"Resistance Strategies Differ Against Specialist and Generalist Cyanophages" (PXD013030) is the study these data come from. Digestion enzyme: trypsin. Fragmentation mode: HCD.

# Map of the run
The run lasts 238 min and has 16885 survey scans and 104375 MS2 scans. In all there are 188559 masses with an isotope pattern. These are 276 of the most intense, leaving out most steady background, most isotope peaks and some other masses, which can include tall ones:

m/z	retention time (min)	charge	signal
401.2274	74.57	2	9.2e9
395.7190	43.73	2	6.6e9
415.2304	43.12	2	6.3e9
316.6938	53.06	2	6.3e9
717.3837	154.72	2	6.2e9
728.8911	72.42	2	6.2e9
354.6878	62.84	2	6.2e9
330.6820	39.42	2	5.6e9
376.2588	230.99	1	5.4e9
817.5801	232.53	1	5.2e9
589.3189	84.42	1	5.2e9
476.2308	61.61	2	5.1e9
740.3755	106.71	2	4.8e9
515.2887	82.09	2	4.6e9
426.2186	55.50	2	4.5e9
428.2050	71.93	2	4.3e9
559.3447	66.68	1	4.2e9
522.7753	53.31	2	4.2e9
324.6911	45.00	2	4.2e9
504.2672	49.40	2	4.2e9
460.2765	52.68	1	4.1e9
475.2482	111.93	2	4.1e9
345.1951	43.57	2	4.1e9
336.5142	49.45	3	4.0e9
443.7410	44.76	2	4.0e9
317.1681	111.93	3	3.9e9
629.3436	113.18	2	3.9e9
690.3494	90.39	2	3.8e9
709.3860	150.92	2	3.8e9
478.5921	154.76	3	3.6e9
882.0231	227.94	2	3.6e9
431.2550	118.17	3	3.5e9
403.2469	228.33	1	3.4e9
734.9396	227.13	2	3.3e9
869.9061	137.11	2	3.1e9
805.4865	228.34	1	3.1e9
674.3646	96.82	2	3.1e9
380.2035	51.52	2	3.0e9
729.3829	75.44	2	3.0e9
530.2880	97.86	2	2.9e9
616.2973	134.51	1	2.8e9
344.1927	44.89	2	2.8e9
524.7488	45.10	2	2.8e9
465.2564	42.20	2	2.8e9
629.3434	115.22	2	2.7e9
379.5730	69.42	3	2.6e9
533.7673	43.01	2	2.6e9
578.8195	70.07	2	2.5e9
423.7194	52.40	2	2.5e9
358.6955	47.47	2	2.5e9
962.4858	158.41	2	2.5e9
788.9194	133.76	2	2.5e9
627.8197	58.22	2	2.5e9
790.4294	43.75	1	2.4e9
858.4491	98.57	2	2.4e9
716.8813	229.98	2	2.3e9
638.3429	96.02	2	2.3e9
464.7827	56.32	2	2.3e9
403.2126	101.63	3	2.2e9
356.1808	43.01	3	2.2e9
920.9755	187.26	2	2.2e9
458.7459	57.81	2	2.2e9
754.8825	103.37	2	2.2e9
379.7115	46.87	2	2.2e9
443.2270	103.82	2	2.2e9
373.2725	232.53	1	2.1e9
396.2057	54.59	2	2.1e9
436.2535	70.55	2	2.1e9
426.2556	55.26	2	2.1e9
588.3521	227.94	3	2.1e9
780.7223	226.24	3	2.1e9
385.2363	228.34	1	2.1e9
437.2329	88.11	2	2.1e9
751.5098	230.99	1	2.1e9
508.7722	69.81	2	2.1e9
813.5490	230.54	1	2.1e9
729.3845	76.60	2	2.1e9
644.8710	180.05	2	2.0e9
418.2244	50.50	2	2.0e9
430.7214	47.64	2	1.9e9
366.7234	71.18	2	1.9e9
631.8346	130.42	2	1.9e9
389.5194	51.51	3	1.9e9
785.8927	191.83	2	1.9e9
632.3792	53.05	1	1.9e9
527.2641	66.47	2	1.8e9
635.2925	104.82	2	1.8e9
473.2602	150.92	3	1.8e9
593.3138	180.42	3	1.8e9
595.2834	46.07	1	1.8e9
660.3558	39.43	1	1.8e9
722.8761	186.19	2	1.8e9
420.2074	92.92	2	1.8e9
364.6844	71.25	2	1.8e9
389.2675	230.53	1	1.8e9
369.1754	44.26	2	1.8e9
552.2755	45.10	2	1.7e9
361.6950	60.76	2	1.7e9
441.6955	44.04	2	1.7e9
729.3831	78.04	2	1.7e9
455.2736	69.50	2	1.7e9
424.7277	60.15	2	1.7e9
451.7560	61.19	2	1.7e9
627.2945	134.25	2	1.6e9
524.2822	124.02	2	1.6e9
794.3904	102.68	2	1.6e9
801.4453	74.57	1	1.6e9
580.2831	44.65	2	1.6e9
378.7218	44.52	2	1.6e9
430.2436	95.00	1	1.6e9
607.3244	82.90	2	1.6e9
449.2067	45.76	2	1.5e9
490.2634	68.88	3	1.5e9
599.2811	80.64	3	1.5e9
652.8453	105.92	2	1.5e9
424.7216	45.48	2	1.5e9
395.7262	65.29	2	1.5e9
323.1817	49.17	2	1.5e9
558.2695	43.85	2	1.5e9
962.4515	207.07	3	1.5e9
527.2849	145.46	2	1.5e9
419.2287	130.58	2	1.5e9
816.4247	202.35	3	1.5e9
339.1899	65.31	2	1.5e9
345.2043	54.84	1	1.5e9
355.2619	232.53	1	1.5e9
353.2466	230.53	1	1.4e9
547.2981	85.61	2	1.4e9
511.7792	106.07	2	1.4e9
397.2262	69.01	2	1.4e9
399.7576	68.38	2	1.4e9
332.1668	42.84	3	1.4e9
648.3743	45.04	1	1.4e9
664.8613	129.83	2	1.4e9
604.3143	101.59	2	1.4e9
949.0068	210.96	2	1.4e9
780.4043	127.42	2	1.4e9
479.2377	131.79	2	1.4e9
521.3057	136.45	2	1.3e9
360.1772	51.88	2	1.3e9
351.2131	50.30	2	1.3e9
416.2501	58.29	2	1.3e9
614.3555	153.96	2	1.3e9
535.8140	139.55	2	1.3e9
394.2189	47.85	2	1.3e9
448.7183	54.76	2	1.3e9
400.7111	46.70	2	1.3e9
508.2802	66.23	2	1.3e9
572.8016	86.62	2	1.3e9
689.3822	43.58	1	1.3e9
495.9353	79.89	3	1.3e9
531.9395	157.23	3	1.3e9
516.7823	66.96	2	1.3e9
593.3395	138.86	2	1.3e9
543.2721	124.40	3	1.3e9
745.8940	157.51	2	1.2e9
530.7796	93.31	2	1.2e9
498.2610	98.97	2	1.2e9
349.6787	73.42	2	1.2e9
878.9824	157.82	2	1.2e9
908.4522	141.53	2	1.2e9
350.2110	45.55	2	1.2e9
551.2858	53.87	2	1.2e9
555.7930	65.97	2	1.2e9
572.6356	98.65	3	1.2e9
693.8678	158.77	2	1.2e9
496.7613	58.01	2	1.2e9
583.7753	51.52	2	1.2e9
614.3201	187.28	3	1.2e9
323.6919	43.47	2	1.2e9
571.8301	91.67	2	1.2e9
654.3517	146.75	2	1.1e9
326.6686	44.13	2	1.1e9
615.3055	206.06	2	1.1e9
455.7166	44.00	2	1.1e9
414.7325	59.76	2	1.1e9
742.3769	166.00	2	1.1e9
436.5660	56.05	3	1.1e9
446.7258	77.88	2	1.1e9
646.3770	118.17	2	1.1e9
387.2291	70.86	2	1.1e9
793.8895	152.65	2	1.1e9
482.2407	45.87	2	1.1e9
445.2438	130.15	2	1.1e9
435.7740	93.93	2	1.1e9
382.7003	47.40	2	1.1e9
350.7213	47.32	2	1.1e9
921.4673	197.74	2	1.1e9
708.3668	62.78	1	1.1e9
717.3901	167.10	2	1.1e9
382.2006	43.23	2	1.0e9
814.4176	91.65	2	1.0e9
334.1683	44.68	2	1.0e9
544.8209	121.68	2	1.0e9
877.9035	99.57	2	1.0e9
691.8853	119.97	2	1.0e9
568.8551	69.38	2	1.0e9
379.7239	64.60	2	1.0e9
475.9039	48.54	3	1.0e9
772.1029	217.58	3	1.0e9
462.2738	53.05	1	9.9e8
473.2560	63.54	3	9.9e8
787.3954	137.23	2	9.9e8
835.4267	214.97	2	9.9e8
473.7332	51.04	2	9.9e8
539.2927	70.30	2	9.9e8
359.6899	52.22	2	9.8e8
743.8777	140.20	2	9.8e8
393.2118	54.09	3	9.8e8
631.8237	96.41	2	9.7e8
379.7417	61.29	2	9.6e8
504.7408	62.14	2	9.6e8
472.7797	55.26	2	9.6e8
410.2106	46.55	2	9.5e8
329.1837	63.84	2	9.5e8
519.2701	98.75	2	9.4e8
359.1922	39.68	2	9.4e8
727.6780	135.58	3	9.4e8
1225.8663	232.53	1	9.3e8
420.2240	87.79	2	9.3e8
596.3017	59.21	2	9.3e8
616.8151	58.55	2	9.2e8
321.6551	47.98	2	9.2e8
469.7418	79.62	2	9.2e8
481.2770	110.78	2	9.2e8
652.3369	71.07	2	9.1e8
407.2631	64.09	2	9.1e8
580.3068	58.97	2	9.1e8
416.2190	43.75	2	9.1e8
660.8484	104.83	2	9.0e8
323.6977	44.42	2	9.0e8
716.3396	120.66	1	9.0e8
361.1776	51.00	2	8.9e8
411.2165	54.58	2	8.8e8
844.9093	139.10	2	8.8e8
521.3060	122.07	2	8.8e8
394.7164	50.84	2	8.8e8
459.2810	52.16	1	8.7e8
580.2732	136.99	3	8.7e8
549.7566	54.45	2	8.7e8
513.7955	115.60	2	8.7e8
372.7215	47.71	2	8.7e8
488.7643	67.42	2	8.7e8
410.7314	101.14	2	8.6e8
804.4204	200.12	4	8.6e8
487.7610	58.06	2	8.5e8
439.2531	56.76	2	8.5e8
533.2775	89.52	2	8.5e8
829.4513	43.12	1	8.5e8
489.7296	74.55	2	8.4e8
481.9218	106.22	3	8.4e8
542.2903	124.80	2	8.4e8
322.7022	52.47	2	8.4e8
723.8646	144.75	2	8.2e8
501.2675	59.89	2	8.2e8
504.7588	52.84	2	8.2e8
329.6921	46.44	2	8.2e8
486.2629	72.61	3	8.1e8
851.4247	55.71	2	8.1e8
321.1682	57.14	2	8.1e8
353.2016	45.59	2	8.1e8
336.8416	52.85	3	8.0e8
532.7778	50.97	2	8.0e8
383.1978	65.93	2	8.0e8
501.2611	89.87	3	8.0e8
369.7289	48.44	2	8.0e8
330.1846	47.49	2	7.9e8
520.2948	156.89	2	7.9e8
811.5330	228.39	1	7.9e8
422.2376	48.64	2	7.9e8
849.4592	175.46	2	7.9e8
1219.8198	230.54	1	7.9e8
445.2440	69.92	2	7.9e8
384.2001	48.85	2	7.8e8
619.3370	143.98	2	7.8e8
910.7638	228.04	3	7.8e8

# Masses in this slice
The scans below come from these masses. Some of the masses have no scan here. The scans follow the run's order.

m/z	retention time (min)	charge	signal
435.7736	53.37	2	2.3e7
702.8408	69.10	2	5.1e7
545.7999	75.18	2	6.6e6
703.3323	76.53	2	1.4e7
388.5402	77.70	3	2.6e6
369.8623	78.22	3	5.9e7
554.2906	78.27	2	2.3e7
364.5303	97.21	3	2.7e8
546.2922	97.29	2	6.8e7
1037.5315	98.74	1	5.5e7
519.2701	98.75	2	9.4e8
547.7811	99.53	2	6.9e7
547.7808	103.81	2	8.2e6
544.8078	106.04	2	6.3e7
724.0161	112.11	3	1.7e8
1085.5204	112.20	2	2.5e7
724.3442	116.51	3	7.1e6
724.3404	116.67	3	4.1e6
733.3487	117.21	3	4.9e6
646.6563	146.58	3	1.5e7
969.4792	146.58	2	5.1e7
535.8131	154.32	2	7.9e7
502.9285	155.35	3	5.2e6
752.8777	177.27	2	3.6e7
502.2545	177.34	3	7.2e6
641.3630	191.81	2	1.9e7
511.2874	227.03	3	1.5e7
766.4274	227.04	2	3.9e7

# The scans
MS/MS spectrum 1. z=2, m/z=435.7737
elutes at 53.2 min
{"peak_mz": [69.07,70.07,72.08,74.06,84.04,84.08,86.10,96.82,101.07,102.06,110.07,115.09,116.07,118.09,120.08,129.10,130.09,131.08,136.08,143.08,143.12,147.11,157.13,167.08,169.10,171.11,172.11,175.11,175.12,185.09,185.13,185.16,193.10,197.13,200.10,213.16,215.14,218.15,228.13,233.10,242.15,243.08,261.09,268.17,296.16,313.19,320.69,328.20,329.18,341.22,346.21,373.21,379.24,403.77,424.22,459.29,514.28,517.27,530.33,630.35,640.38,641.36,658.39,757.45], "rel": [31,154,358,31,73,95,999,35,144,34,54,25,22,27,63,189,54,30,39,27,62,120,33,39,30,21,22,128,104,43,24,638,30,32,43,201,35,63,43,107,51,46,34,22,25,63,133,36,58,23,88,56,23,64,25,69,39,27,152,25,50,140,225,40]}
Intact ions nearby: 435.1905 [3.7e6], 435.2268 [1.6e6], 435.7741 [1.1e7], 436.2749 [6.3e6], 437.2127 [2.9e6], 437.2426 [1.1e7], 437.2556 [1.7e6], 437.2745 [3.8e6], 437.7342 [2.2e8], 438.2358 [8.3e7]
Assignment: IVQAIQAK, 0.99
Assigned peaks: {"immonium V": 72.08, "immonium Q-NH3": 84.04, "immonium K-NH3": 84.08, "immonium L/I": 86.10, "immonium Q": 101.07, "y(1)-H2O": 129.10, "y(1)-NH3": 130.09, "y(1)": 147.11, "int. QA-CO": 172.11, "a(2)": 185.16, "int. QA": 200.10, "b(2)": 213.16, "y(2)": 218.15, "int. VQ": 228.13, "int. IQ": 242.15, "int. QAI": 313.19, "y(3)-H2O": 328.20, "y(3)-NH3": 329.18, "b(3)": 341.22, "y(3)": 346.21, "y(4)": 459.29, "y(5)": 530.33, "y(6)-NH3": 641.36, "y(6)": 658.39, "y(7)": 757.45}

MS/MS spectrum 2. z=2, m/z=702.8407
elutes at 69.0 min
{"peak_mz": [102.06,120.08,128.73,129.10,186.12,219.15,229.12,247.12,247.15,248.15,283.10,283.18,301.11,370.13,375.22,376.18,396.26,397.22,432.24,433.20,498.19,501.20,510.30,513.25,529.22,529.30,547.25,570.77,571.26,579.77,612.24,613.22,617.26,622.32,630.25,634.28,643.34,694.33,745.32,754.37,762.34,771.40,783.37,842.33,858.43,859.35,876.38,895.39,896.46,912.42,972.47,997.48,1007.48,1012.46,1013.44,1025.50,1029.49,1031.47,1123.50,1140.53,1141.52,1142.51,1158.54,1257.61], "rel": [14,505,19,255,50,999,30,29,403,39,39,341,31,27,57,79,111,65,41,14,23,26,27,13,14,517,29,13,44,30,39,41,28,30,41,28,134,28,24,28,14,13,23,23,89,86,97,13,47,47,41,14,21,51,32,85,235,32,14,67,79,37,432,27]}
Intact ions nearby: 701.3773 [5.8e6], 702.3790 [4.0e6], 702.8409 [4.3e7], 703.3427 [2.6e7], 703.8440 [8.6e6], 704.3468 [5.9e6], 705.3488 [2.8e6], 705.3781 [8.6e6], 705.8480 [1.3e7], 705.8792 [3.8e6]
Assignment: FVEGNSQNPGKID, 0.99
Assigned peaks: {"immonium E": 102.06, "immonium F": 120.08, "int. GK": 186.12, "a(2)": 219.15, "y(2)-H2O": 229.12, "b(2)": 247.15, "int. EGN-H2O": 283.10, "int. PGK": 283.18, "int. EGN": 301.11, "y(3)": 375.22, "b(3)": 376.18, "int. PGKI": 396.26, "int. NPGK": 397.22, "y(4)": 432.24, "b(4)": 433.20, "y(5)": 529.30, "b(5)": 547.25, "b(11)-H2O²⁺": 570.77, "b(11)-NH3²⁺": 571.26, "b(11)²⁺": 579.77, "b(6)-NH3": 617.26, "b(6)": 634.28, "y(6)": 643.34, "precursor-NH3²⁺": 694.33, "b(7)-NH3": 745.32, "y(7)-NH3": 754.37, "b(7)": 762.34, "y(7)": 771.40, "y(8)": 858.43, "b(8)-NH3": 859.35, "b(8)": 876.38, "y(9)": 972.47, "b(10)-H2O": 1012.46, "b(10)-NH3": 1013.44, "y(10)": 1029.49, "b(11)-H2O": 1140.53, "b(11)-NH3": 1141.52, "b(11)": 1158.54, "y(12)": 1257.61}

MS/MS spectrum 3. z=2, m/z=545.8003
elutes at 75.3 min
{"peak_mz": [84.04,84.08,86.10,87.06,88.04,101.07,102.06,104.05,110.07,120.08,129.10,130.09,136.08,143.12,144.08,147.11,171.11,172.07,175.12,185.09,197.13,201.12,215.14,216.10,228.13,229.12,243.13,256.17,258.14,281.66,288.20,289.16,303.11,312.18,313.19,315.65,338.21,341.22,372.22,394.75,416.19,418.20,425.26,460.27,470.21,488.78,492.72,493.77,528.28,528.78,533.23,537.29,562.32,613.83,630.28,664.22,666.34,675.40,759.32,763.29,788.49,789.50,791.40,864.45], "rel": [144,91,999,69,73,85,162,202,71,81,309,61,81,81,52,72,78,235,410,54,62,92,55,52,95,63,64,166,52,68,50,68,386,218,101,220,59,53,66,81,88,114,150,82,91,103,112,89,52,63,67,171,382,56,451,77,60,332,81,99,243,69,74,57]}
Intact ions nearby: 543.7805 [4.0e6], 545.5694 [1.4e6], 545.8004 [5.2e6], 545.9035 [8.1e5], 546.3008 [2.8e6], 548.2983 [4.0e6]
Assignment: NGMLLHIHR, 0.99
Assigned peaks: {"immonium L/I": 86.10, "a(1)": 87.06, "immonium M": 104.05, "immonium H": 110.07, "a(2)": 144.08, "b(2)": 172.07, "y(1)": 175.12, "y(4)²⁺": 281.66, "b(3)": 303.11, "y(2)": 312.18, "y(5)²⁺": 338.21, "y(6)²⁺": 394.75, "b(4)": 416.19, "y(3)": 425.26, "y(7)²⁺": 460.27, "y(8)²⁺": 488.78, "precursor-NH3²⁺": 537.29, "y(4)": 562.32, "b(6)": 666.34, "y(5)": 675.40, "y(6)": 788.49}

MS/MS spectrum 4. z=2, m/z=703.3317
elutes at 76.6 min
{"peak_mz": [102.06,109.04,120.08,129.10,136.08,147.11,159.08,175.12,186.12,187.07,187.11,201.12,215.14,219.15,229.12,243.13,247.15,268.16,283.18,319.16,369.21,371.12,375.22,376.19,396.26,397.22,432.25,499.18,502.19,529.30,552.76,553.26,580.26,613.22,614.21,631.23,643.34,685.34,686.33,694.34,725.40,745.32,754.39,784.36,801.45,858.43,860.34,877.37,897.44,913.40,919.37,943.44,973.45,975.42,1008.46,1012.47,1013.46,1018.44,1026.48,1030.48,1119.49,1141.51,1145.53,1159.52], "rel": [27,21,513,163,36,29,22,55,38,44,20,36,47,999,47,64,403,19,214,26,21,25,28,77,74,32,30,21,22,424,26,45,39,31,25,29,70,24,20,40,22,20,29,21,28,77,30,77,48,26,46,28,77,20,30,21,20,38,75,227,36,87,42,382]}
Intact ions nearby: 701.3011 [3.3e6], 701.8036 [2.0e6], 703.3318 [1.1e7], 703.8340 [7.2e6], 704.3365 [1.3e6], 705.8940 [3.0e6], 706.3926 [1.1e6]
Relative to scan 2, the neutral mass is about 0.98 Da heavier. Recurring here: scan 2's b(2), b(3), y(3), y(4), y(5), y(6) and y(8). Shifted by that mass: that scan's b(8) to 877.37, y(9) to 973.45, y(10) to 1030.48.
Assignment: FVEGN(deam)SQNPGKID, 0.98
Assigned peaks: {"immonium E": 102.06, "immonium F": 120.08, "int. EG-CO": 159.08, "int. GK": 186.12, "int. EG": 187.07, "a(2)": 219.15, "y(2)-H2O": 229.12, "b(2)": 247.15, "int. PGK": 283.18, "y(3)": 375.22, "b(3)": 376.19, "int. PGKI": 396.26, "int. NPGK": 397.22, "y(4)": 432.25, "y(5)": 529.30, "y(6)": 643.34, "y(8)": 858.43, "b(8)-NH3": 860.34, "b(8)": 877.37, "y(9)": 973.45, "y(10)-H2O": 1012.47, "y(10)-NH3": 1013.46, "y(10)": 1030.48}

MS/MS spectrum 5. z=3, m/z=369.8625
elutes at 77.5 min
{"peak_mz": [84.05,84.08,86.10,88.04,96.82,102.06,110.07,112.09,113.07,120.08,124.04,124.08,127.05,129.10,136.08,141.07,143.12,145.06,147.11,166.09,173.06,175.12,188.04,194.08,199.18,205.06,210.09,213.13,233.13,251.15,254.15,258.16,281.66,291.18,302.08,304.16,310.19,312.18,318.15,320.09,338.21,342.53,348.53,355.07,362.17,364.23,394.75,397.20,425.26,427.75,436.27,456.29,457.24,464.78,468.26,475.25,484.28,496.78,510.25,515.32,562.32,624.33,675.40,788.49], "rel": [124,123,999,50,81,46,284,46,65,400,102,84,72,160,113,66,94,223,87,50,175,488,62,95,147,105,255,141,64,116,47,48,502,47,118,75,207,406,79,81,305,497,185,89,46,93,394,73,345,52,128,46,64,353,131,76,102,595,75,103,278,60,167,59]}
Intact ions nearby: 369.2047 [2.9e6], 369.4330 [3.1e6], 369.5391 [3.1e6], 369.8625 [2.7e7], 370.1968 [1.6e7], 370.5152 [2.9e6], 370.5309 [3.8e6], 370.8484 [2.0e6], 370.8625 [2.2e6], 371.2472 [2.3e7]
Compared with scan 3, the neutral mass is about 16.98 Da heavier. Shared peaks include scan 3's y(2), y(3), y(4), y(4)²⁺, y(5), y(5)²⁺, y(6) and y(6)²⁺. Moved by the same mass: scan 3's b(3) to 320.09.
Assignment: N(deam)GM(ox)LLHIHR, 0.99
Assigned peaks: {"immonium L/I": 86.10, "a(1)": 88.04, "immonium H": 110.07, "immonium R-NH3": 112.09, "a(2)": 145.06, "b(2)": 173.06, "y(1)": 175.12, "int. GM(ox)": 205.06, "y(3)²⁺": 213.13, "int. LH": 251.15, "y(4)²⁺": 281.66, "b(3)-H2O": 302.08, "y(2)": 312.18, "int. GM(ox)L": 318.15, "b(3)": 320.09, "y(5)²⁺": 338.21, "precursor-CH4SO³⁺": 348.53, "int. LLH": 364.23, "y(6)²⁺": 394.75, "y(3)": 425.26, "y(7)-CH4SO²⁺": 436.27, "y(8)-CH4SO²⁺": 464.78, "y(7)²⁺": 468.26, "y(8)²⁺": 496.78, "y(4)": 562.32, "y(5)": 675.40, "y(6)": 788.49}

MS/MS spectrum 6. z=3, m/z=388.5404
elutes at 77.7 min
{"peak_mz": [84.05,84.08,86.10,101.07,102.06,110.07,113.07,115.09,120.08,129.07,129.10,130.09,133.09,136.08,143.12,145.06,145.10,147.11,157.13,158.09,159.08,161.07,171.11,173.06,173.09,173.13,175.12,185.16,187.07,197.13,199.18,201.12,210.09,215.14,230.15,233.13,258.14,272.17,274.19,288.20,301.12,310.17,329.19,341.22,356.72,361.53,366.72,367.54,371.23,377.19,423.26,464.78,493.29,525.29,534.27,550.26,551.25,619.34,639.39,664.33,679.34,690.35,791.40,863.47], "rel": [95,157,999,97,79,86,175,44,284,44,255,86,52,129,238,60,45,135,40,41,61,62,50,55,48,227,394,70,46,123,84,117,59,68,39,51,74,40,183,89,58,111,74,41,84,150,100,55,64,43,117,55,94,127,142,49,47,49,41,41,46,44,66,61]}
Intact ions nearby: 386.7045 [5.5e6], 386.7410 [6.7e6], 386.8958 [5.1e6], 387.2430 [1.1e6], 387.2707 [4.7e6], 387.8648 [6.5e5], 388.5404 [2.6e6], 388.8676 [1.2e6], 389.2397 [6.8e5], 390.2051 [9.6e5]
Assignment: NGM(ox)LLH(cam)IHR, 0.35 / NGM(ox)LLHIH(cam)R, 0.30
The fragments leave the site open.
Assigned peaks under the best match: {"immonium L/I": 86.10, "immonium H": 110.07, "y(1)-NH3": 158.09, "y(1)": 175.12, "y(4)²⁺": 310.17, "y(5)²⁺": 366.72, "y(6)²⁺": 423.26, "y(8)-CH4SO²⁺": 493.29, "y(8)²⁺": 525.29, "y(4)": 619.34}

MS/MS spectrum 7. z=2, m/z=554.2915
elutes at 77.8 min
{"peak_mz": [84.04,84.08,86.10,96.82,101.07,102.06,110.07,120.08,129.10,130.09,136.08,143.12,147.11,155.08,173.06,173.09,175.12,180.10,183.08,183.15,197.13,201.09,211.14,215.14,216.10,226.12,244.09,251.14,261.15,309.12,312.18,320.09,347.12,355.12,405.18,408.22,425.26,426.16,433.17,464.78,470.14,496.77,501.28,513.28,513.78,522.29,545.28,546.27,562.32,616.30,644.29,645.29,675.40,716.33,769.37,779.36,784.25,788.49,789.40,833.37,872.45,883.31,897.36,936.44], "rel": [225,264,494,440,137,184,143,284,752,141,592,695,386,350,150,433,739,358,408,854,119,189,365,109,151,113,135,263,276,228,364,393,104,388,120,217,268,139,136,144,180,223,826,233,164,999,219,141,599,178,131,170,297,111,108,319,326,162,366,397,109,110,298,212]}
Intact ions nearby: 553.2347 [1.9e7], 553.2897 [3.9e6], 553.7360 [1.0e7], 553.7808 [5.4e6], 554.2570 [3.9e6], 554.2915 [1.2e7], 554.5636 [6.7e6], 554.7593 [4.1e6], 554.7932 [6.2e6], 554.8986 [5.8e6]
Same neutral mass as scan 5, in a different charge state and at about the same time. Recurring here: that scan's b(3), y(1), y(2), y(3), y(4), y(5), y(6) and y(8)²⁺.
Assignment: N(deam)GM(ox)LLHIHR, 0.99
Assigned peaks: {"immonium L/I": 86.10, "immonium H": 110.07, "b(2)": 173.06, "y(1)": 175.12, "y(2)": 312.18, "b(3)": 320.09, "a(4)": 405.18, "y(3)": 425.26, "b(4)": 433.17, "y(8)-CH4SO²⁺": 464.78, "y(8)²⁺": 496.77, "precursor-CH4SO²⁺": 522.29, "precursor-H2O²⁺": 545.28, "y(4)": 562.32, "y(5)": 675.40, "y(6)": 788.49}

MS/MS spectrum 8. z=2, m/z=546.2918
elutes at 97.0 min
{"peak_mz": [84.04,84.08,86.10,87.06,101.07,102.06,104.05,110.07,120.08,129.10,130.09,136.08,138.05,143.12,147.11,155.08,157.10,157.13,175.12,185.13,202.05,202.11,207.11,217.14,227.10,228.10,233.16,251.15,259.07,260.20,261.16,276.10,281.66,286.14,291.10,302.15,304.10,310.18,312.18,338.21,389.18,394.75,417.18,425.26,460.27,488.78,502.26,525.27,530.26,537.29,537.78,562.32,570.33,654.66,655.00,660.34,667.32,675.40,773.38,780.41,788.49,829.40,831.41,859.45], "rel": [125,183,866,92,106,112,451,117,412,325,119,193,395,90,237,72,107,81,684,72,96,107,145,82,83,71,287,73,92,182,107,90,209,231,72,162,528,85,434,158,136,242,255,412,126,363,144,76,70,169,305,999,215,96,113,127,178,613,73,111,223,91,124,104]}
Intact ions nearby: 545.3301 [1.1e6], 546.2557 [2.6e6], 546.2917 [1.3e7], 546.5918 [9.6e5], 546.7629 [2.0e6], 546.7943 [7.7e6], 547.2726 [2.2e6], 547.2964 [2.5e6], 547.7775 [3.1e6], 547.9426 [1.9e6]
Compared with scan 3, the neutral mass is about 0.98 Da heavier. The peaks in common include scan 3's y(4), y(4)²⁺, y(5), y(5)²⁺, y(6), y(6)²⁺, y(7)²⁺ and y(8)²⁺. Moved by the same mass: scan 3's b(3) to 304.10, b(4) to 417.18, b(6) to 667.32.
Assignment: N(deam)GMLLHIHR, 0.99
Assigned peaks: {"immonium L/I": 86.10, "immonium M": 104.05, "immonium H": 110.07, "y(1)": 175.12, "int. LH": 251.15, "a(3)": 276.10, "y(4)²⁺": 281.66, "b(3)": 304.10, "y(2)": 312.18, "y(5)²⁺": 338.21, "a(4)": 389.18, "y(6)²⁺": 394.75, "b(4)": 417.18, "y(3)": 425.26, "y(7)²⁺": 460.27, "y(8)²⁺": 488.78, "b(5)": 530.26, "precursor-H2O²⁺": 537.29, "precursor-NH3²⁺": 537.78, "y(4)": 562.32, "b(6)": 667.32, "y(5)": 675.40, "b(7)": 780.41, "y(6)": 788.49}

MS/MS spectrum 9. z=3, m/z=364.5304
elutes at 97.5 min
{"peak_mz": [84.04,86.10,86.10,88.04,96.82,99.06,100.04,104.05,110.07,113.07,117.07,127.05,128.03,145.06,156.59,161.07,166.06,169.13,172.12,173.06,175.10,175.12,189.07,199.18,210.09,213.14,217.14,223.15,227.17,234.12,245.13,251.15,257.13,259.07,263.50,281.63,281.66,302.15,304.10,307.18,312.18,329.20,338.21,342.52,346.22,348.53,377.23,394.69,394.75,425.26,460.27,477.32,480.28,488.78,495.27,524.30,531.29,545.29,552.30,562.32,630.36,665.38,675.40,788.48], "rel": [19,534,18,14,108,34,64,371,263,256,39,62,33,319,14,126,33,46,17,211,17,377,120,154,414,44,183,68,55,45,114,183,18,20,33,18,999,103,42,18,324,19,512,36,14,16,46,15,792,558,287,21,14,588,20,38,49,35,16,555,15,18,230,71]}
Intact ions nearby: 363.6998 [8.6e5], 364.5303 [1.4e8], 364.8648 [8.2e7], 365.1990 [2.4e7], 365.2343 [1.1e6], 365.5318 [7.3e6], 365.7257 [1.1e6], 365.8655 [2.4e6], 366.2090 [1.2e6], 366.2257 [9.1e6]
Same neutral mass as scan 8, at another charge. Recurring here: that scan's y(4), y(4)²⁺, y(5), y(5)²⁺, y(6), y(6)²⁺, y(7)²⁺ and y(8)²⁺.
Assignment: N(deam)GMLLHIHR, 0.99
Assigned peaks: {"immonium L/I": 86.10, "a(1)": 88.04, "immonium M": 104.05, "immonium H": 110.07, "a(2)": 145.06, "y(2)²⁺": 156.59, "int. GM-CO": 161.07, "b(2)": 173.06, "y(1)": 175.12, "int. GM": 189.07, "int. LL-CO": 199.18, "y(3)²⁺": 213.14, "int. ML-CO": 217.14, "int. LH-CO": 223.15, "int. LL": 227.17, "int. ML": 245.13, "int. LH": 251.15, "y(6)³⁺": 263.50, "y(4)²⁺": 281.66, "int. GML": 302.15, "b(3)": 304.10, "y(7)³⁺": 307.18, "y(2)": 312.18, "y(5)²⁺": 338.21, "y(6)²⁺": 394.75, "y(3)": 425.26, "y(7)²⁺": 460.27, "int. LLHI": 477.32, "y(8)²⁺": 488.78, "int. MLLH": 495.27, "y(4)-NH3": 545.29, "y(4)": 562.32, "y(5)": 675.40, "y(6)": 788.48}

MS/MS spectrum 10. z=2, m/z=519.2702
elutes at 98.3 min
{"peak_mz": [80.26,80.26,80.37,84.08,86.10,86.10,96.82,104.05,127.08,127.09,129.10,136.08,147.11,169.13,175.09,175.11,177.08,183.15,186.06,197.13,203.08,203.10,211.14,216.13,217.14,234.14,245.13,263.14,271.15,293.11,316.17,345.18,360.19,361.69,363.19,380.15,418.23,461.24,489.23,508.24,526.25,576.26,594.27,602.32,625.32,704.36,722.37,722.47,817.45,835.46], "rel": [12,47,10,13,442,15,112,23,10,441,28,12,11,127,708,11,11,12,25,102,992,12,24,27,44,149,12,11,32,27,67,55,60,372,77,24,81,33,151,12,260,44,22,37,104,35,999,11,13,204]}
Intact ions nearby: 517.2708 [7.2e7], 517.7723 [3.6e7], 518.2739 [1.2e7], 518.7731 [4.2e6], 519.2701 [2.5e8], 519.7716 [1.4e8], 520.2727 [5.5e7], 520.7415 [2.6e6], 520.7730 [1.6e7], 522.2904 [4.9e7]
Assignment: AMLPVYESK, 0.99
Assigned peaks: {"immonium K-NH3": 84.08, "immonium L/I": 86.10, "immonium M": 104.05, "y(1)-H2O": 129.10, "immonium Y": 136.08, "y(1)": 147.11, "int. PV-CO": 169.13, "a(2)": 175.09, "int. LP-CO": 183.15, "int. PV": 197.13, "b(2)": 203.08, "int. LP": 211.14, "y(2)-H2O": 216.13, "int. ML-CO": 217.14, "y(2)": 234.14, "int. ML": 245.13, "int. VY": 263.14, "int. YE": 293.11, "b(3)": 316.17, "y(3)-H2O": 345.18, "int. PVY": 360.19, "y(6)²⁺": 361.69, "y(3)": 363.19, "int. YES": 380.15, "y(7)²⁺": 418.23, "int. PVYE": 489.23, "y(4)-H2O": 508.24, "y(4)": 526.25, "int. PVYES": 576.26, "y(5)": 625.32, "y(6)-H2O": 704.36, "y(6)": 722.37, "y(7)-H2O": 817.45, "y(7)": 835.46}

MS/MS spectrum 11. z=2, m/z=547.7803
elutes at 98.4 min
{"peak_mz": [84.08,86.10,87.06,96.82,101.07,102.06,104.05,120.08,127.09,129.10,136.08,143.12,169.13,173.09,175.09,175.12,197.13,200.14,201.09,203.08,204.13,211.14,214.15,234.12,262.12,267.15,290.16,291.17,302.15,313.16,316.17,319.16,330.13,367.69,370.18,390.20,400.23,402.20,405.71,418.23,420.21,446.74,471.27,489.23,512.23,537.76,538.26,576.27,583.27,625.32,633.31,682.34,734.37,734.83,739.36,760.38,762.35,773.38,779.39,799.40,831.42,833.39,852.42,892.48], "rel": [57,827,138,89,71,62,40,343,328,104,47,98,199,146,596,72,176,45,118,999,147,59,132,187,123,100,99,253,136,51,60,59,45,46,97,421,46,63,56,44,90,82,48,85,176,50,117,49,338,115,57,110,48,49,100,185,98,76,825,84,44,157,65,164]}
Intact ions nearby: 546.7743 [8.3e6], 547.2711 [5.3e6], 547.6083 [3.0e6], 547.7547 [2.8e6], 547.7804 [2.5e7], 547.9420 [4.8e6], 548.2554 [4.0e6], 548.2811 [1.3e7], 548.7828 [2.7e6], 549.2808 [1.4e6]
Assignment: not identified

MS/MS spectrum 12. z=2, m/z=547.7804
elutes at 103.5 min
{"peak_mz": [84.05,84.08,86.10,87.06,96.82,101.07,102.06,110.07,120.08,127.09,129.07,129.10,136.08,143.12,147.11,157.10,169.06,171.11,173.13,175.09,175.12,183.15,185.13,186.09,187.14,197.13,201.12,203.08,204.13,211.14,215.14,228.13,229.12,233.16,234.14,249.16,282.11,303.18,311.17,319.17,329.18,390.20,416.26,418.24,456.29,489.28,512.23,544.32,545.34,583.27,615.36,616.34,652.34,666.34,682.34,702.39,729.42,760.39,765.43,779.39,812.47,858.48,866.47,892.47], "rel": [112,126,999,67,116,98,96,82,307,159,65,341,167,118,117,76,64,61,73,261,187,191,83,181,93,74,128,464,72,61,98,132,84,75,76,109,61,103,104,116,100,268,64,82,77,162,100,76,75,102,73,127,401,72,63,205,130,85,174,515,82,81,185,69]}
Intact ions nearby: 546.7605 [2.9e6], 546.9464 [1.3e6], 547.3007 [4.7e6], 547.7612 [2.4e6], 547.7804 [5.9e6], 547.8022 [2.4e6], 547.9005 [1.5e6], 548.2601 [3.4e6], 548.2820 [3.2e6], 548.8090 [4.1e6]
Relative to scan 10, this peptide measures about 57.02 Da heavier. Recurring here: scan 10's b(2), y(1) and y(2). Moved by the same mass, divided by the ion's charge: scan 10's y(4) to 583.27, y(5) to 682.34, y(6) to 779.39, y(6)²⁺ to 390.20, y(7) to 892.47.
Assignment: AMLPVYE(cam)SK, 0.75
Assigned peaks: {"immonium K-NH3": 84.08, "immonium L/I": 86.10, "y(1)-H2O": 129.10, "immonium Y": 136.08, "y(1)": 147.11, "a(2)": 175.09, "b(2)": 203.08, "y(2)": 234.14, "y(6)²⁺": 390.20, "y(4)": 583.27, "y(5)": 682.34, "y(6)": 779.39, "y(7)": 892.47}

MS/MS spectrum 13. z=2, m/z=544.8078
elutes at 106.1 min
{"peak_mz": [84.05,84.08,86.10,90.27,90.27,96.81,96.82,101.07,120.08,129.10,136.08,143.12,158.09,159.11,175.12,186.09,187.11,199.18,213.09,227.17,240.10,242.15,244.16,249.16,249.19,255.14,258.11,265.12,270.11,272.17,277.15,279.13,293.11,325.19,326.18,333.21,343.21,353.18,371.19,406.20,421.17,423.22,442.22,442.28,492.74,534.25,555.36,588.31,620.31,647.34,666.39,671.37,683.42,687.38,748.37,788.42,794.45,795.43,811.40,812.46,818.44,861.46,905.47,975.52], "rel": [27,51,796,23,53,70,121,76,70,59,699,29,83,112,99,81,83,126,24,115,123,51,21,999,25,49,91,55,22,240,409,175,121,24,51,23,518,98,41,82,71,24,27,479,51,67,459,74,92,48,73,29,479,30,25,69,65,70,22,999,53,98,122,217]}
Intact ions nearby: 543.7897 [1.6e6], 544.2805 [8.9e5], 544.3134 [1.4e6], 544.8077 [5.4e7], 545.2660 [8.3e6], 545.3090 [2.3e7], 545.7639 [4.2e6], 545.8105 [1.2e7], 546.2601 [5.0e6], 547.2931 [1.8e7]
Assignment: LYEQLVAPR, 0.99
Assigned peaks: {"immonium E-H2O": 84.05, "immonium L/I": 86.10, "immonium Q": 101.07, "immonium Y": 136.08, "y(1)-NH3": 158.09, "y(1)": 175.12, "int. EQ-H2O": 240.10, "int. QL": 242.15, "a(2)": 249.16, "y(2)-NH3": 255.14, "int. EQ": 258.11, "int. YE-CO": 265.12, "y(2)": 272.17, "b(2)": 277.15, "int. YE": 293.11, "y(3)-NH3": 326.18, "y(3)": 343.21, "int. EQL-H2O": 353.18, "int. EQL": 371.19, "b(3)": 406.20, "int. YEQ": 421.17, "y(4)": 442.28, "b(4)": 534.25, "y(5)": 555.36, "b(5)": 647.34, "y(6)-NH3": 666.39, "y(6)": 683.42, "y(7)-H2O": 794.45, "y(7)-NH3": 795.43, "y(7)": 812.46, "y(8)": 975.52}

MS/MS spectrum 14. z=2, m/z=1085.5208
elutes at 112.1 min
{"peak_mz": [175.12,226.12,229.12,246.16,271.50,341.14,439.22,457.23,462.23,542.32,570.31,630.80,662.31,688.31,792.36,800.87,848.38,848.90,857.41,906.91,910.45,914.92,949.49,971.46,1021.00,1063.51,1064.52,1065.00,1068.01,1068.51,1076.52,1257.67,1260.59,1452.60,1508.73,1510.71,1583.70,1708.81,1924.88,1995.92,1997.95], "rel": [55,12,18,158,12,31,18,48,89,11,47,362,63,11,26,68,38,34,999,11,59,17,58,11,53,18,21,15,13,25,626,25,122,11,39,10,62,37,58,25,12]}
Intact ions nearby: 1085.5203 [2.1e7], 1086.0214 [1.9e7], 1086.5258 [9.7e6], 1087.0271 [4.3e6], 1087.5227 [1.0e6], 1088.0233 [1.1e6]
Assignment: EVIDLPQDAANRGEAESEAR, 0.99
Assigned peaks: {"y(1)": 175.12, "int. PQ": 226.12, "b(2)": 229.12, "y(2)": 246.16, "int. PQD": 341.14, "b(4)-H2O": 439.22, "b(4)": 457.23, "y(4)": 462.23, "a(5)": 542.32, "b(5)": 570.31, "y(12)²⁺": 630.80, "y(6)": 662.31, "y(13)²⁺": 688.31, "y(15)-NH3²⁺": 792.36, "y(15)²⁺": 800.87, "y(8)": 848.38, "y(16)-NH3²⁺": 848.90, "y(16)²⁺": 857.41, "b(8)": 910.45, "y(17)²⁺": 914.92, "y(18)²⁺": 971.46, "y(19)²⁺": 1021.00, "precursor-H2O²⁺": 1076.52, "y(12)": 1260.59, "b(14)": 1508.73, "y(15)-NH3": 1583.70, "b(16)": 1708.81, "b(18)": 1924.88, "b(19)": 1995.92}

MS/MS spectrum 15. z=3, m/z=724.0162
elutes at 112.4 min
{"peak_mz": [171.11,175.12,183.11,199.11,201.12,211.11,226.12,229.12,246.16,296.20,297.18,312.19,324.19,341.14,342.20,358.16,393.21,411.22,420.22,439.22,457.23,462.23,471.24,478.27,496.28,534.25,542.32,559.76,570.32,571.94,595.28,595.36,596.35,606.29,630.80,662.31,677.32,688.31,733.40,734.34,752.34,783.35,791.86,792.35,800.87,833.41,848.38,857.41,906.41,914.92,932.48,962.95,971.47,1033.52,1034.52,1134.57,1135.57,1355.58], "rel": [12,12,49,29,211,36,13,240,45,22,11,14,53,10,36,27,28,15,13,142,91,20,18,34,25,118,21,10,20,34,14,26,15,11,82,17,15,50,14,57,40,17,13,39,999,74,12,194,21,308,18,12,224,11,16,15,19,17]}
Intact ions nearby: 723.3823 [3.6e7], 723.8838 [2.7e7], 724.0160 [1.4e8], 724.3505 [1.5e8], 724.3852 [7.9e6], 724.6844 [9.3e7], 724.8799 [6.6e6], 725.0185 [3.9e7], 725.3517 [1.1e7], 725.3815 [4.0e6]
The same neutral mass as scan 14, in a different charge state and at about the same time. The peaks in common include that scan's y(6), y(8), y(12)²⁺, y(13)²⁺, y(15)²⁺, y(16)²⁺, y(17)²⁺ and y(18)²⁺.
Assignment: EVIDLPQDAANRGEAESEAR, 0.99
Assigned peaks: {"y(1)": 175.12, "a(2)": 201.12, "b(2)-H2O": 211.11, "int. PQ": 226.12, "b(2)": 229.12, "y(2)": 246.16, "b(3)-H2O": 324.19, "int. PQD": 341.14, "b(3)": 342.20, "b(4)-H2O": 439.22, "b(4)": 457.23, "y(4)": 462.23, "a(5)": 542.32, "y(10)²⁺": 559.76, "b(5)": 570.32, "y(11)²⁺": 595.28, "y(12)²⁺": 630.80, "y(6)": 662.31, "y(13)²⁺": 688.31, "y(14)²⁺": 752.34, "y(15)-H2O²⁺": 791.86, "y(15)-NH3²⁺": 792.35, "y(15)²⁺": 800.87, "y(8)": 848.38, "y(16)²⁺": 857.41, "y(17)-NH3²⁺": 906.41, "y(17)²⁺": 914.92, "b(18)²⁺": 962.95, "y(18)²⁺": 971.47, "b(10)-H2O": 1034.52}

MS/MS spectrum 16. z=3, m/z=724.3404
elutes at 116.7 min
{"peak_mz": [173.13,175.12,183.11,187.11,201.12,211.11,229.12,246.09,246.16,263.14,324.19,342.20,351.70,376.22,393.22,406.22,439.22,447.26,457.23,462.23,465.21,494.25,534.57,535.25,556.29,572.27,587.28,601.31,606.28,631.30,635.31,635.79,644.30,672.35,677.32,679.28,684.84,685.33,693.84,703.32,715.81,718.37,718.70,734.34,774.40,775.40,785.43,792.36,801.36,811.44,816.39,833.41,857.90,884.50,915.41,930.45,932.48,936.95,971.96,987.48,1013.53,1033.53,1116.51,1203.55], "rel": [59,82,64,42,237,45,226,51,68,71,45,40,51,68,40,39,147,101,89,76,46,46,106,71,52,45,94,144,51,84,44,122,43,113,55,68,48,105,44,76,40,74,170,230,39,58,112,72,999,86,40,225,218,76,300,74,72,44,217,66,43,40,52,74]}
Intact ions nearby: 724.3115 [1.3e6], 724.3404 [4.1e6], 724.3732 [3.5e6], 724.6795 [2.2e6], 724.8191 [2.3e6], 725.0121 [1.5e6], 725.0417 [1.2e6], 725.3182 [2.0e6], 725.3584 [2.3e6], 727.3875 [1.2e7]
Against scan 14, the neutral mass is about 0.97 Da heavier. Recurring here: scan 14's b(2), b(4), y(1), y(2) and y(4). Shifted by that mass, divided by the ion's charge: scan 14's y(12)²⁺ to 631.30, y(15)²⁺ to 801.36, y(16)²⁺ to 857.90, y(17)²⁺ to 915.41, y(18)²⁺ to 971.96.
Assignment: EVIDLPQDAAN(deam)RGEAESEAR, 0.75
Assigned peaks: {"y(1)": 175.12, "a(2)": 201.12, "b(2)-H2O": 211.11, "b(2)": 229.12, "y(2)": 246.16, "b(3)-H2O": 324.19, "b(3)": 342.20, "b(4)-H2O": 439.22, "b(4)": 457.23, "y(4)": 462.23, "y(12)²⁺": 631.30, "y(6)-H2O": 644.30, "y(15)²⁺": 801.36, "y(16)²⁺": 857.90, "y(17)²⁺": 915.41, "y(18)²⁺": 971.96}

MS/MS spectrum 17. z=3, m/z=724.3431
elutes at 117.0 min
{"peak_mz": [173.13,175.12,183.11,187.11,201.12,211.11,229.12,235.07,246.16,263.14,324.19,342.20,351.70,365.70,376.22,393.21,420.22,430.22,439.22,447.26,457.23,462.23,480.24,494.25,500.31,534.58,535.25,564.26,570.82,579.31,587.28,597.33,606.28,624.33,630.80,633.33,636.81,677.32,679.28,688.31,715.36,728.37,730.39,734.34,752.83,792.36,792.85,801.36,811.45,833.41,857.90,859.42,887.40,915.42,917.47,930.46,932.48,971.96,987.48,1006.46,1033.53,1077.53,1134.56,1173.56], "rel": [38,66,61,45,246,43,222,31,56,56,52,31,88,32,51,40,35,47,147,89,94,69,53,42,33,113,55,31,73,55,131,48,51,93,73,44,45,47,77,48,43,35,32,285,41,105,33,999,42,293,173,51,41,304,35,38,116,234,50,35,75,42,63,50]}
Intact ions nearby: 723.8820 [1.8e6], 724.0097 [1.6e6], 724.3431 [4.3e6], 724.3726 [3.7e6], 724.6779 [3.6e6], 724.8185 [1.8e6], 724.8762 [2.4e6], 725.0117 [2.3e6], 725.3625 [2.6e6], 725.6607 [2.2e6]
Compared with scan 14, the neutral mass is about 0.98 Da heavier. The peaks in common include that scan's b(2), b(4), y(1), y(2), y(4), y(12)²⁺ and y(13)²⁺. Moved by the same mass, divided by the ion's charge: that scan's y(15)²⁺ to 801.36, y(16)²⁺ to 857.90, y(17)²⁺ to 915.42, y(18)²⁺ to 971.96.
Assignment: EVIDLPQ(deam)DAANRGEAESEAR, 0.98
Assigned peaks: {"y(1)": 175.12, "a(2)": 201.12, "b(2)-H2O": 211.11, "b(2)": 229.12, "y(2)": 246.16, "b(3)-H2O": 324.19, "b(3)": 342.20, "b(4)-H2O": 439.22, "b(4)": 457.23, "y(4)": 462.23, "y(12)²⁺": 630.80, "y(13)²⁺": 688.31, "y(14)²⁺": 752.83, "y(15)-H2O²⁺": 792.36, "y(15)-NH3²⁺": 792.85, "y(15)²⁺": 801.36, "y(16)²⁺": 857.90, "y(17)²⁺": 915.42, "y(18)²⁺": 971.96}

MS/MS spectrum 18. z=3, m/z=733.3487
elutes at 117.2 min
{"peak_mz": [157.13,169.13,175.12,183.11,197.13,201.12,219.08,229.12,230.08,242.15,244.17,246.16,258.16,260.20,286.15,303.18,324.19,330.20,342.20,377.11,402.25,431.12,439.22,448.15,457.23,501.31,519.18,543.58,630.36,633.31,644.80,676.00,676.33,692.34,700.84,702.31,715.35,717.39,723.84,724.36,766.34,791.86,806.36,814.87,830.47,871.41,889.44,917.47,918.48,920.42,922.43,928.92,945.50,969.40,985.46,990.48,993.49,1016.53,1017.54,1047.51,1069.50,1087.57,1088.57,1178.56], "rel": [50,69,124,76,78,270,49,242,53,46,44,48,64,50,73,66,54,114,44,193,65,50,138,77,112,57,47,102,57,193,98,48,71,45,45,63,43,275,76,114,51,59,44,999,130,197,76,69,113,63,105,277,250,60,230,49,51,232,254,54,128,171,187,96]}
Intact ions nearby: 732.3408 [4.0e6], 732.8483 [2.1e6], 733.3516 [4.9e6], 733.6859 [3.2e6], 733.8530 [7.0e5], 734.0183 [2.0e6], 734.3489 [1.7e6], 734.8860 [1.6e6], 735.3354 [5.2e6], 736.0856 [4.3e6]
Assignment: EVIDLPQDAANRGEAES(fo)EAR, 0.30
Assigned peaks: {"y(1)": 175.12, "a(2)": 201.12, "b(2)": 229.12, "y(2)": 246.16, "b(3)-H2O": 324.19, "b(3)": 342.20, "b(4)-H2O": 439.22, "b(4)": 457.23, "y(12)²⁺": 644.80, "y(13)²⁺": 702.31, "y(14)²⁺": 766.34, "y(15)-NH3²⁺": 806.36, "y(15)²⁺": 814.87, "y(16)²⁺": 871.41, "y(17)²⁺": 928.92, "y(18)²⁺": 985.46}

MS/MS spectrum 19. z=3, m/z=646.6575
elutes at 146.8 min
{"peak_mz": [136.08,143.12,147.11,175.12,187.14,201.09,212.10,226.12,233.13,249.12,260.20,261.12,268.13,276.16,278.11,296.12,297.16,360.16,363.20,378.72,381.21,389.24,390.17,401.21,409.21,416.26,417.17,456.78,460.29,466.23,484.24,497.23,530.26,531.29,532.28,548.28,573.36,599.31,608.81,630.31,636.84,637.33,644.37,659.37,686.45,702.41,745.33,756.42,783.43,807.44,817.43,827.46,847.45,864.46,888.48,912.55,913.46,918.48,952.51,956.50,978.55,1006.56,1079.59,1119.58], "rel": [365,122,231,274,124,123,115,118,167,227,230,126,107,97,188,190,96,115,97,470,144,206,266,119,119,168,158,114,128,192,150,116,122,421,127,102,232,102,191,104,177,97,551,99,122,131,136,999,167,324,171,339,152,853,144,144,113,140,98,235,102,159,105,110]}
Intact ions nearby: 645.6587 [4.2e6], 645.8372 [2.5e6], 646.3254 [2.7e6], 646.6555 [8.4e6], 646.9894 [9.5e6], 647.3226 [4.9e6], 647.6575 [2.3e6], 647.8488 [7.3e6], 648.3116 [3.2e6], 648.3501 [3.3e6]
Assignment: EFTGISSPYEAPQAAELK, 0.99
Assigned peaks: {"immonium Y": 136.08, "y(1)": 147.11, "a(2)": 249.12, "y(2)": 260.20, "int. APQ": 297.16, "b(3)-H2O": 360.16, "y(7)²⁺": 378.72, "y(3)": 389.24, "int. PYE": 390.17, "b(4)-H2O": 417.17, "b(5)-H2O": 530.26, "y(11)²⁺": 608.81, "y(6)": 659.37, "y(7)": 756.42, "y(8)": 827.46, "y(9)": 956.50}

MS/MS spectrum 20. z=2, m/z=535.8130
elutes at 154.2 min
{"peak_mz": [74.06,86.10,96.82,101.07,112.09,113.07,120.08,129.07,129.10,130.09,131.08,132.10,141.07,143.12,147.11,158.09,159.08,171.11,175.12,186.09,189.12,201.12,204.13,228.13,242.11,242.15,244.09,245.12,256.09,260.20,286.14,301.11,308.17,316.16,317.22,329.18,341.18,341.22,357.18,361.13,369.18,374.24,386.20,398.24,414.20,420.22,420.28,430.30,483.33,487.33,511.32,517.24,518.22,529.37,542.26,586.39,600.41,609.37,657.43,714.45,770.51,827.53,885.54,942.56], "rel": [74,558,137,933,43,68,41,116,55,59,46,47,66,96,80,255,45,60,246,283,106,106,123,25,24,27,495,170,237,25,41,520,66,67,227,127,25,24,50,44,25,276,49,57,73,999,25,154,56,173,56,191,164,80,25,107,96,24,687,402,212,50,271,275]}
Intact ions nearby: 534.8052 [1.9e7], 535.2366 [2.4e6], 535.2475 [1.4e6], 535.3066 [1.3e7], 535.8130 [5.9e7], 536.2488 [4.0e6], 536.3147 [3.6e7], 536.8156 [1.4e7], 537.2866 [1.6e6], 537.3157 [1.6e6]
Assignment: unassigned

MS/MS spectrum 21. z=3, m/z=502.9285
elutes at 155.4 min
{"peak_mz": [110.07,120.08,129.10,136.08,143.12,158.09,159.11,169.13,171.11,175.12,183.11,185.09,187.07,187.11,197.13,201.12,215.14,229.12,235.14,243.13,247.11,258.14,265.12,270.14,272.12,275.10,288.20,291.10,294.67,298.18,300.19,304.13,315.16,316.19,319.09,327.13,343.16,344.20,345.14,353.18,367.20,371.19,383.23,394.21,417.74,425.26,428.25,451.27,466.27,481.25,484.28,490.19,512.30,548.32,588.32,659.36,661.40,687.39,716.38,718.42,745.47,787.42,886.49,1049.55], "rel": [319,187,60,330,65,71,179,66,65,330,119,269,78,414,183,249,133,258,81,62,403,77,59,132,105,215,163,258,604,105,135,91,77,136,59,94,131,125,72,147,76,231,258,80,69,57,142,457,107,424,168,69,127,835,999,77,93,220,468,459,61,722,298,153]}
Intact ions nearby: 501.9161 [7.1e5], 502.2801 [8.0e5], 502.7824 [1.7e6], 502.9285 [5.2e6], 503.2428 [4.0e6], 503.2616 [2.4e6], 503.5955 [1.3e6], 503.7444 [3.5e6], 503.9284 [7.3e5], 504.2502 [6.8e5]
Assignment: IDAGTYVAGFSHLR, 0.99
Assigned peaks: {"immonium H": 110.07, "immonium F": 120.08, "immonium Y": 136.08, "y(1)-NH3": 158.09, "y(1)": 175.12, "a(2)": 201.12, "b(2)": 229.12, "y(2)": 288.20, "int. DAGT": 345.14, "y(7)²⁺": 394.21, "y(3)": 425.26, "y(4)": 512.30, "y(5)": 659.36, "y(6)": 716.38, "y(7)": 787.42, "y(8)": 886.49, "y(9)": 1049.55}

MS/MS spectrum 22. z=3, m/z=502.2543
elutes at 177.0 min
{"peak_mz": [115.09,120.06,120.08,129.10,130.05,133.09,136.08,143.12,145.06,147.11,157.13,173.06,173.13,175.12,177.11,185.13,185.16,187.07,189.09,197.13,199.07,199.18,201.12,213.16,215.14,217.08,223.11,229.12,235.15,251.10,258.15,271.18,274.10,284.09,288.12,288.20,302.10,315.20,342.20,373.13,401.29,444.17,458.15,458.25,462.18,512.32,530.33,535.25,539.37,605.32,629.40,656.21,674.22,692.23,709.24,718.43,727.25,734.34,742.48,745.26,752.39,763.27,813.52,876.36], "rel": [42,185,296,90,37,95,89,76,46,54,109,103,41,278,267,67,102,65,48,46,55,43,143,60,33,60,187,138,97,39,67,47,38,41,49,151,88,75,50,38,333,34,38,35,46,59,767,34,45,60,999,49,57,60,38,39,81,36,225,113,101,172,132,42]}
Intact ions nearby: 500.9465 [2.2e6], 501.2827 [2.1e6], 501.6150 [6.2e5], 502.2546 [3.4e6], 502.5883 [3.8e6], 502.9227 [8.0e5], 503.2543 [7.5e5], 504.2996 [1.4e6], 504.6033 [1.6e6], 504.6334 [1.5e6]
Assignment: DGESSSEAIVELIR, 0.99
Assigned peaks: {"a(2)": 145.06, "int. AI-CO": 157.13, "b(2)": 173.06, "y(1)": 175.12, "int. AI": 185.13, "int. IV-CO": 185.16, "int. GE": 187.07, "int. ES-CO": 189.09, "int. ES-H2O": 199.07, "int. VE-CO": 201.12, "int. IV": 213.16, "int. ES": 217.08, "int. VE": 229.12, "y(2)-NH3": 271.18, "a(3)": 274.10, "b(3)-H2O": 284.09, "int. SEA": 288.12, "y(2)": 288.20, "b(3)": 302.10, "y(5)²⁺": 315.20, "int. IVE": 342.20, "y(3)": 401.29, "b(5)-H2O": 458.15, "y(4)-H2O": 512.32, "y(4)": 530.33, "y(5)": 629.40, "b(7)-H2O": 674.22, "b(7)": 692.23, "y(6)": 742.48, "b(8)-H2O": 745.26, "b(8)": 763.27, "y(7)": 813.52, "b(9)": 876.36}

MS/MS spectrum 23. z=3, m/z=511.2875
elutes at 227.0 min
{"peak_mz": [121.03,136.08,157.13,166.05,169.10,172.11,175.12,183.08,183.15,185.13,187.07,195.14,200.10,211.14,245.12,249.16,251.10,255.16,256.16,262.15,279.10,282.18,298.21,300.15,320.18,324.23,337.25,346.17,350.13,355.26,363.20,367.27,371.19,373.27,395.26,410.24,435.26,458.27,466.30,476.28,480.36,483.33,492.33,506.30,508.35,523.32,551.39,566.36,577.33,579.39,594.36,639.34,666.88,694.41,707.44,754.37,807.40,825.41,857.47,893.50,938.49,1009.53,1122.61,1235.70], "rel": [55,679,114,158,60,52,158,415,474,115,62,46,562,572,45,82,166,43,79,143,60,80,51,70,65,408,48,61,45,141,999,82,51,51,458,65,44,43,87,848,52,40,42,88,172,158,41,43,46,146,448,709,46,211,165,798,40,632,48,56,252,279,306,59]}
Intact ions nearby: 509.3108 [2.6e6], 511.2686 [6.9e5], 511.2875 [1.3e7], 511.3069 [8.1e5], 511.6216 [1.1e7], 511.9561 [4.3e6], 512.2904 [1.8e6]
Assignment: AQPLLALADYITSR, 0.99
Assigned peaks: {"immonium Y": 136.08, "int. LA-CO": 157.13, "a(2)": 172.11, "y(1)": 175.12, "b(2)-NH3": 183.08, "int. PL-CO": 183.15, "int. LA": 185.13, "int. AD": 187.07, "b(2)": 200.10, "int. PL": 211.14, "y(2)-NH3": 245.12, "int. DY-CO": 251.10, "int. ALA": 256.16, "y(2)": 262.15, "int. DY": 279.10, "int. LLA": 298.21, "int. LAD": 300.15, "y(5)²⁺": 320.18, "int. PLL": 324.23, "y(3)-NH3": 346.17, "int. ADY": 350.13, "y(3)": 363.20, "int. ALAD": 371.19, "int. PLLA": 395.26, "b(4)": 410.24, "y(4)-H2O": 458.27, "y(4)": 476.28, "b(5)-NH3": 506.30, "int. PLLAL": 508.35, "b(5)": 523.32, "a(6)": 566.36, "b(6)-NH3": 577.33, "int. PLLALA": 579.39, "b(6)": 594.36, "y(5)": 639.34, "y(12)²⁺": 666.88, "b(7)": 707.44, "y(6)": 754.37, "y(7)-H2O": 807.40, "y(7)": 825.41, "b(9)": 893.50, "y(8)": 938.49, "y(9)": 1009.53, "y(10)": 1122.61, "y(11)": 1235.70}

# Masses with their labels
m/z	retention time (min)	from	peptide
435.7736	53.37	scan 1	IVQAIQAK
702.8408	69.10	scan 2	FVEGNSQNPGKID
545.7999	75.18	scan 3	NGMLLHIHR
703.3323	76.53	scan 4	FVEGN(deam)SQNPGKID
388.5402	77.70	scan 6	NGM(ox)LLH(cam)IHR (only a guess)
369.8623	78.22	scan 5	N(deam)GM(ox)LLHIHR
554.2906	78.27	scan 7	N(deam)GM(ox)LLHIHR
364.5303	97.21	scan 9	N(deam)GMLLHIHR
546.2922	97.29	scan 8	N(deam)GMLLHIHR
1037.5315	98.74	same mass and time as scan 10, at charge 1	AMLPVYESK
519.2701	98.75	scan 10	AMLPVYESK
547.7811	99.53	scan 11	unassigned
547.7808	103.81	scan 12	AMLPVYE(cam)SK (uncertain)
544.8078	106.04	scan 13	LYEQLVAPR
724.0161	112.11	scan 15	EVIDLPQDAANRGEAESEAR
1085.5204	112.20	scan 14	EVIDLPQDAANRGEAESEAR
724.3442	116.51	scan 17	EVIDLPQ(deam)DAANRGEAESEAR
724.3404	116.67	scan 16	EVIDLPQDAAN(deam)RGEAESEAR (uncertain)
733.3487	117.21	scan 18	EVIDLPQDAANRGEAES(fo)EAR (only a guess)
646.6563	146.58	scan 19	EFTGISSPYEAPQAAELK
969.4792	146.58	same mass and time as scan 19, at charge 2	EFTGISSPYEAPQAAELK
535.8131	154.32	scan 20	unassigned
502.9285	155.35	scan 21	IDAGTYVAGFSHLR
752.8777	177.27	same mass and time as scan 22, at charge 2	DGESSSEAIVELIR
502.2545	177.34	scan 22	DGESSSEAIVELIR
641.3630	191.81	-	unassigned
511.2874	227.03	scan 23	AQPLLALADYITSR
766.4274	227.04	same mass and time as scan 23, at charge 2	AQPLLALADYITSR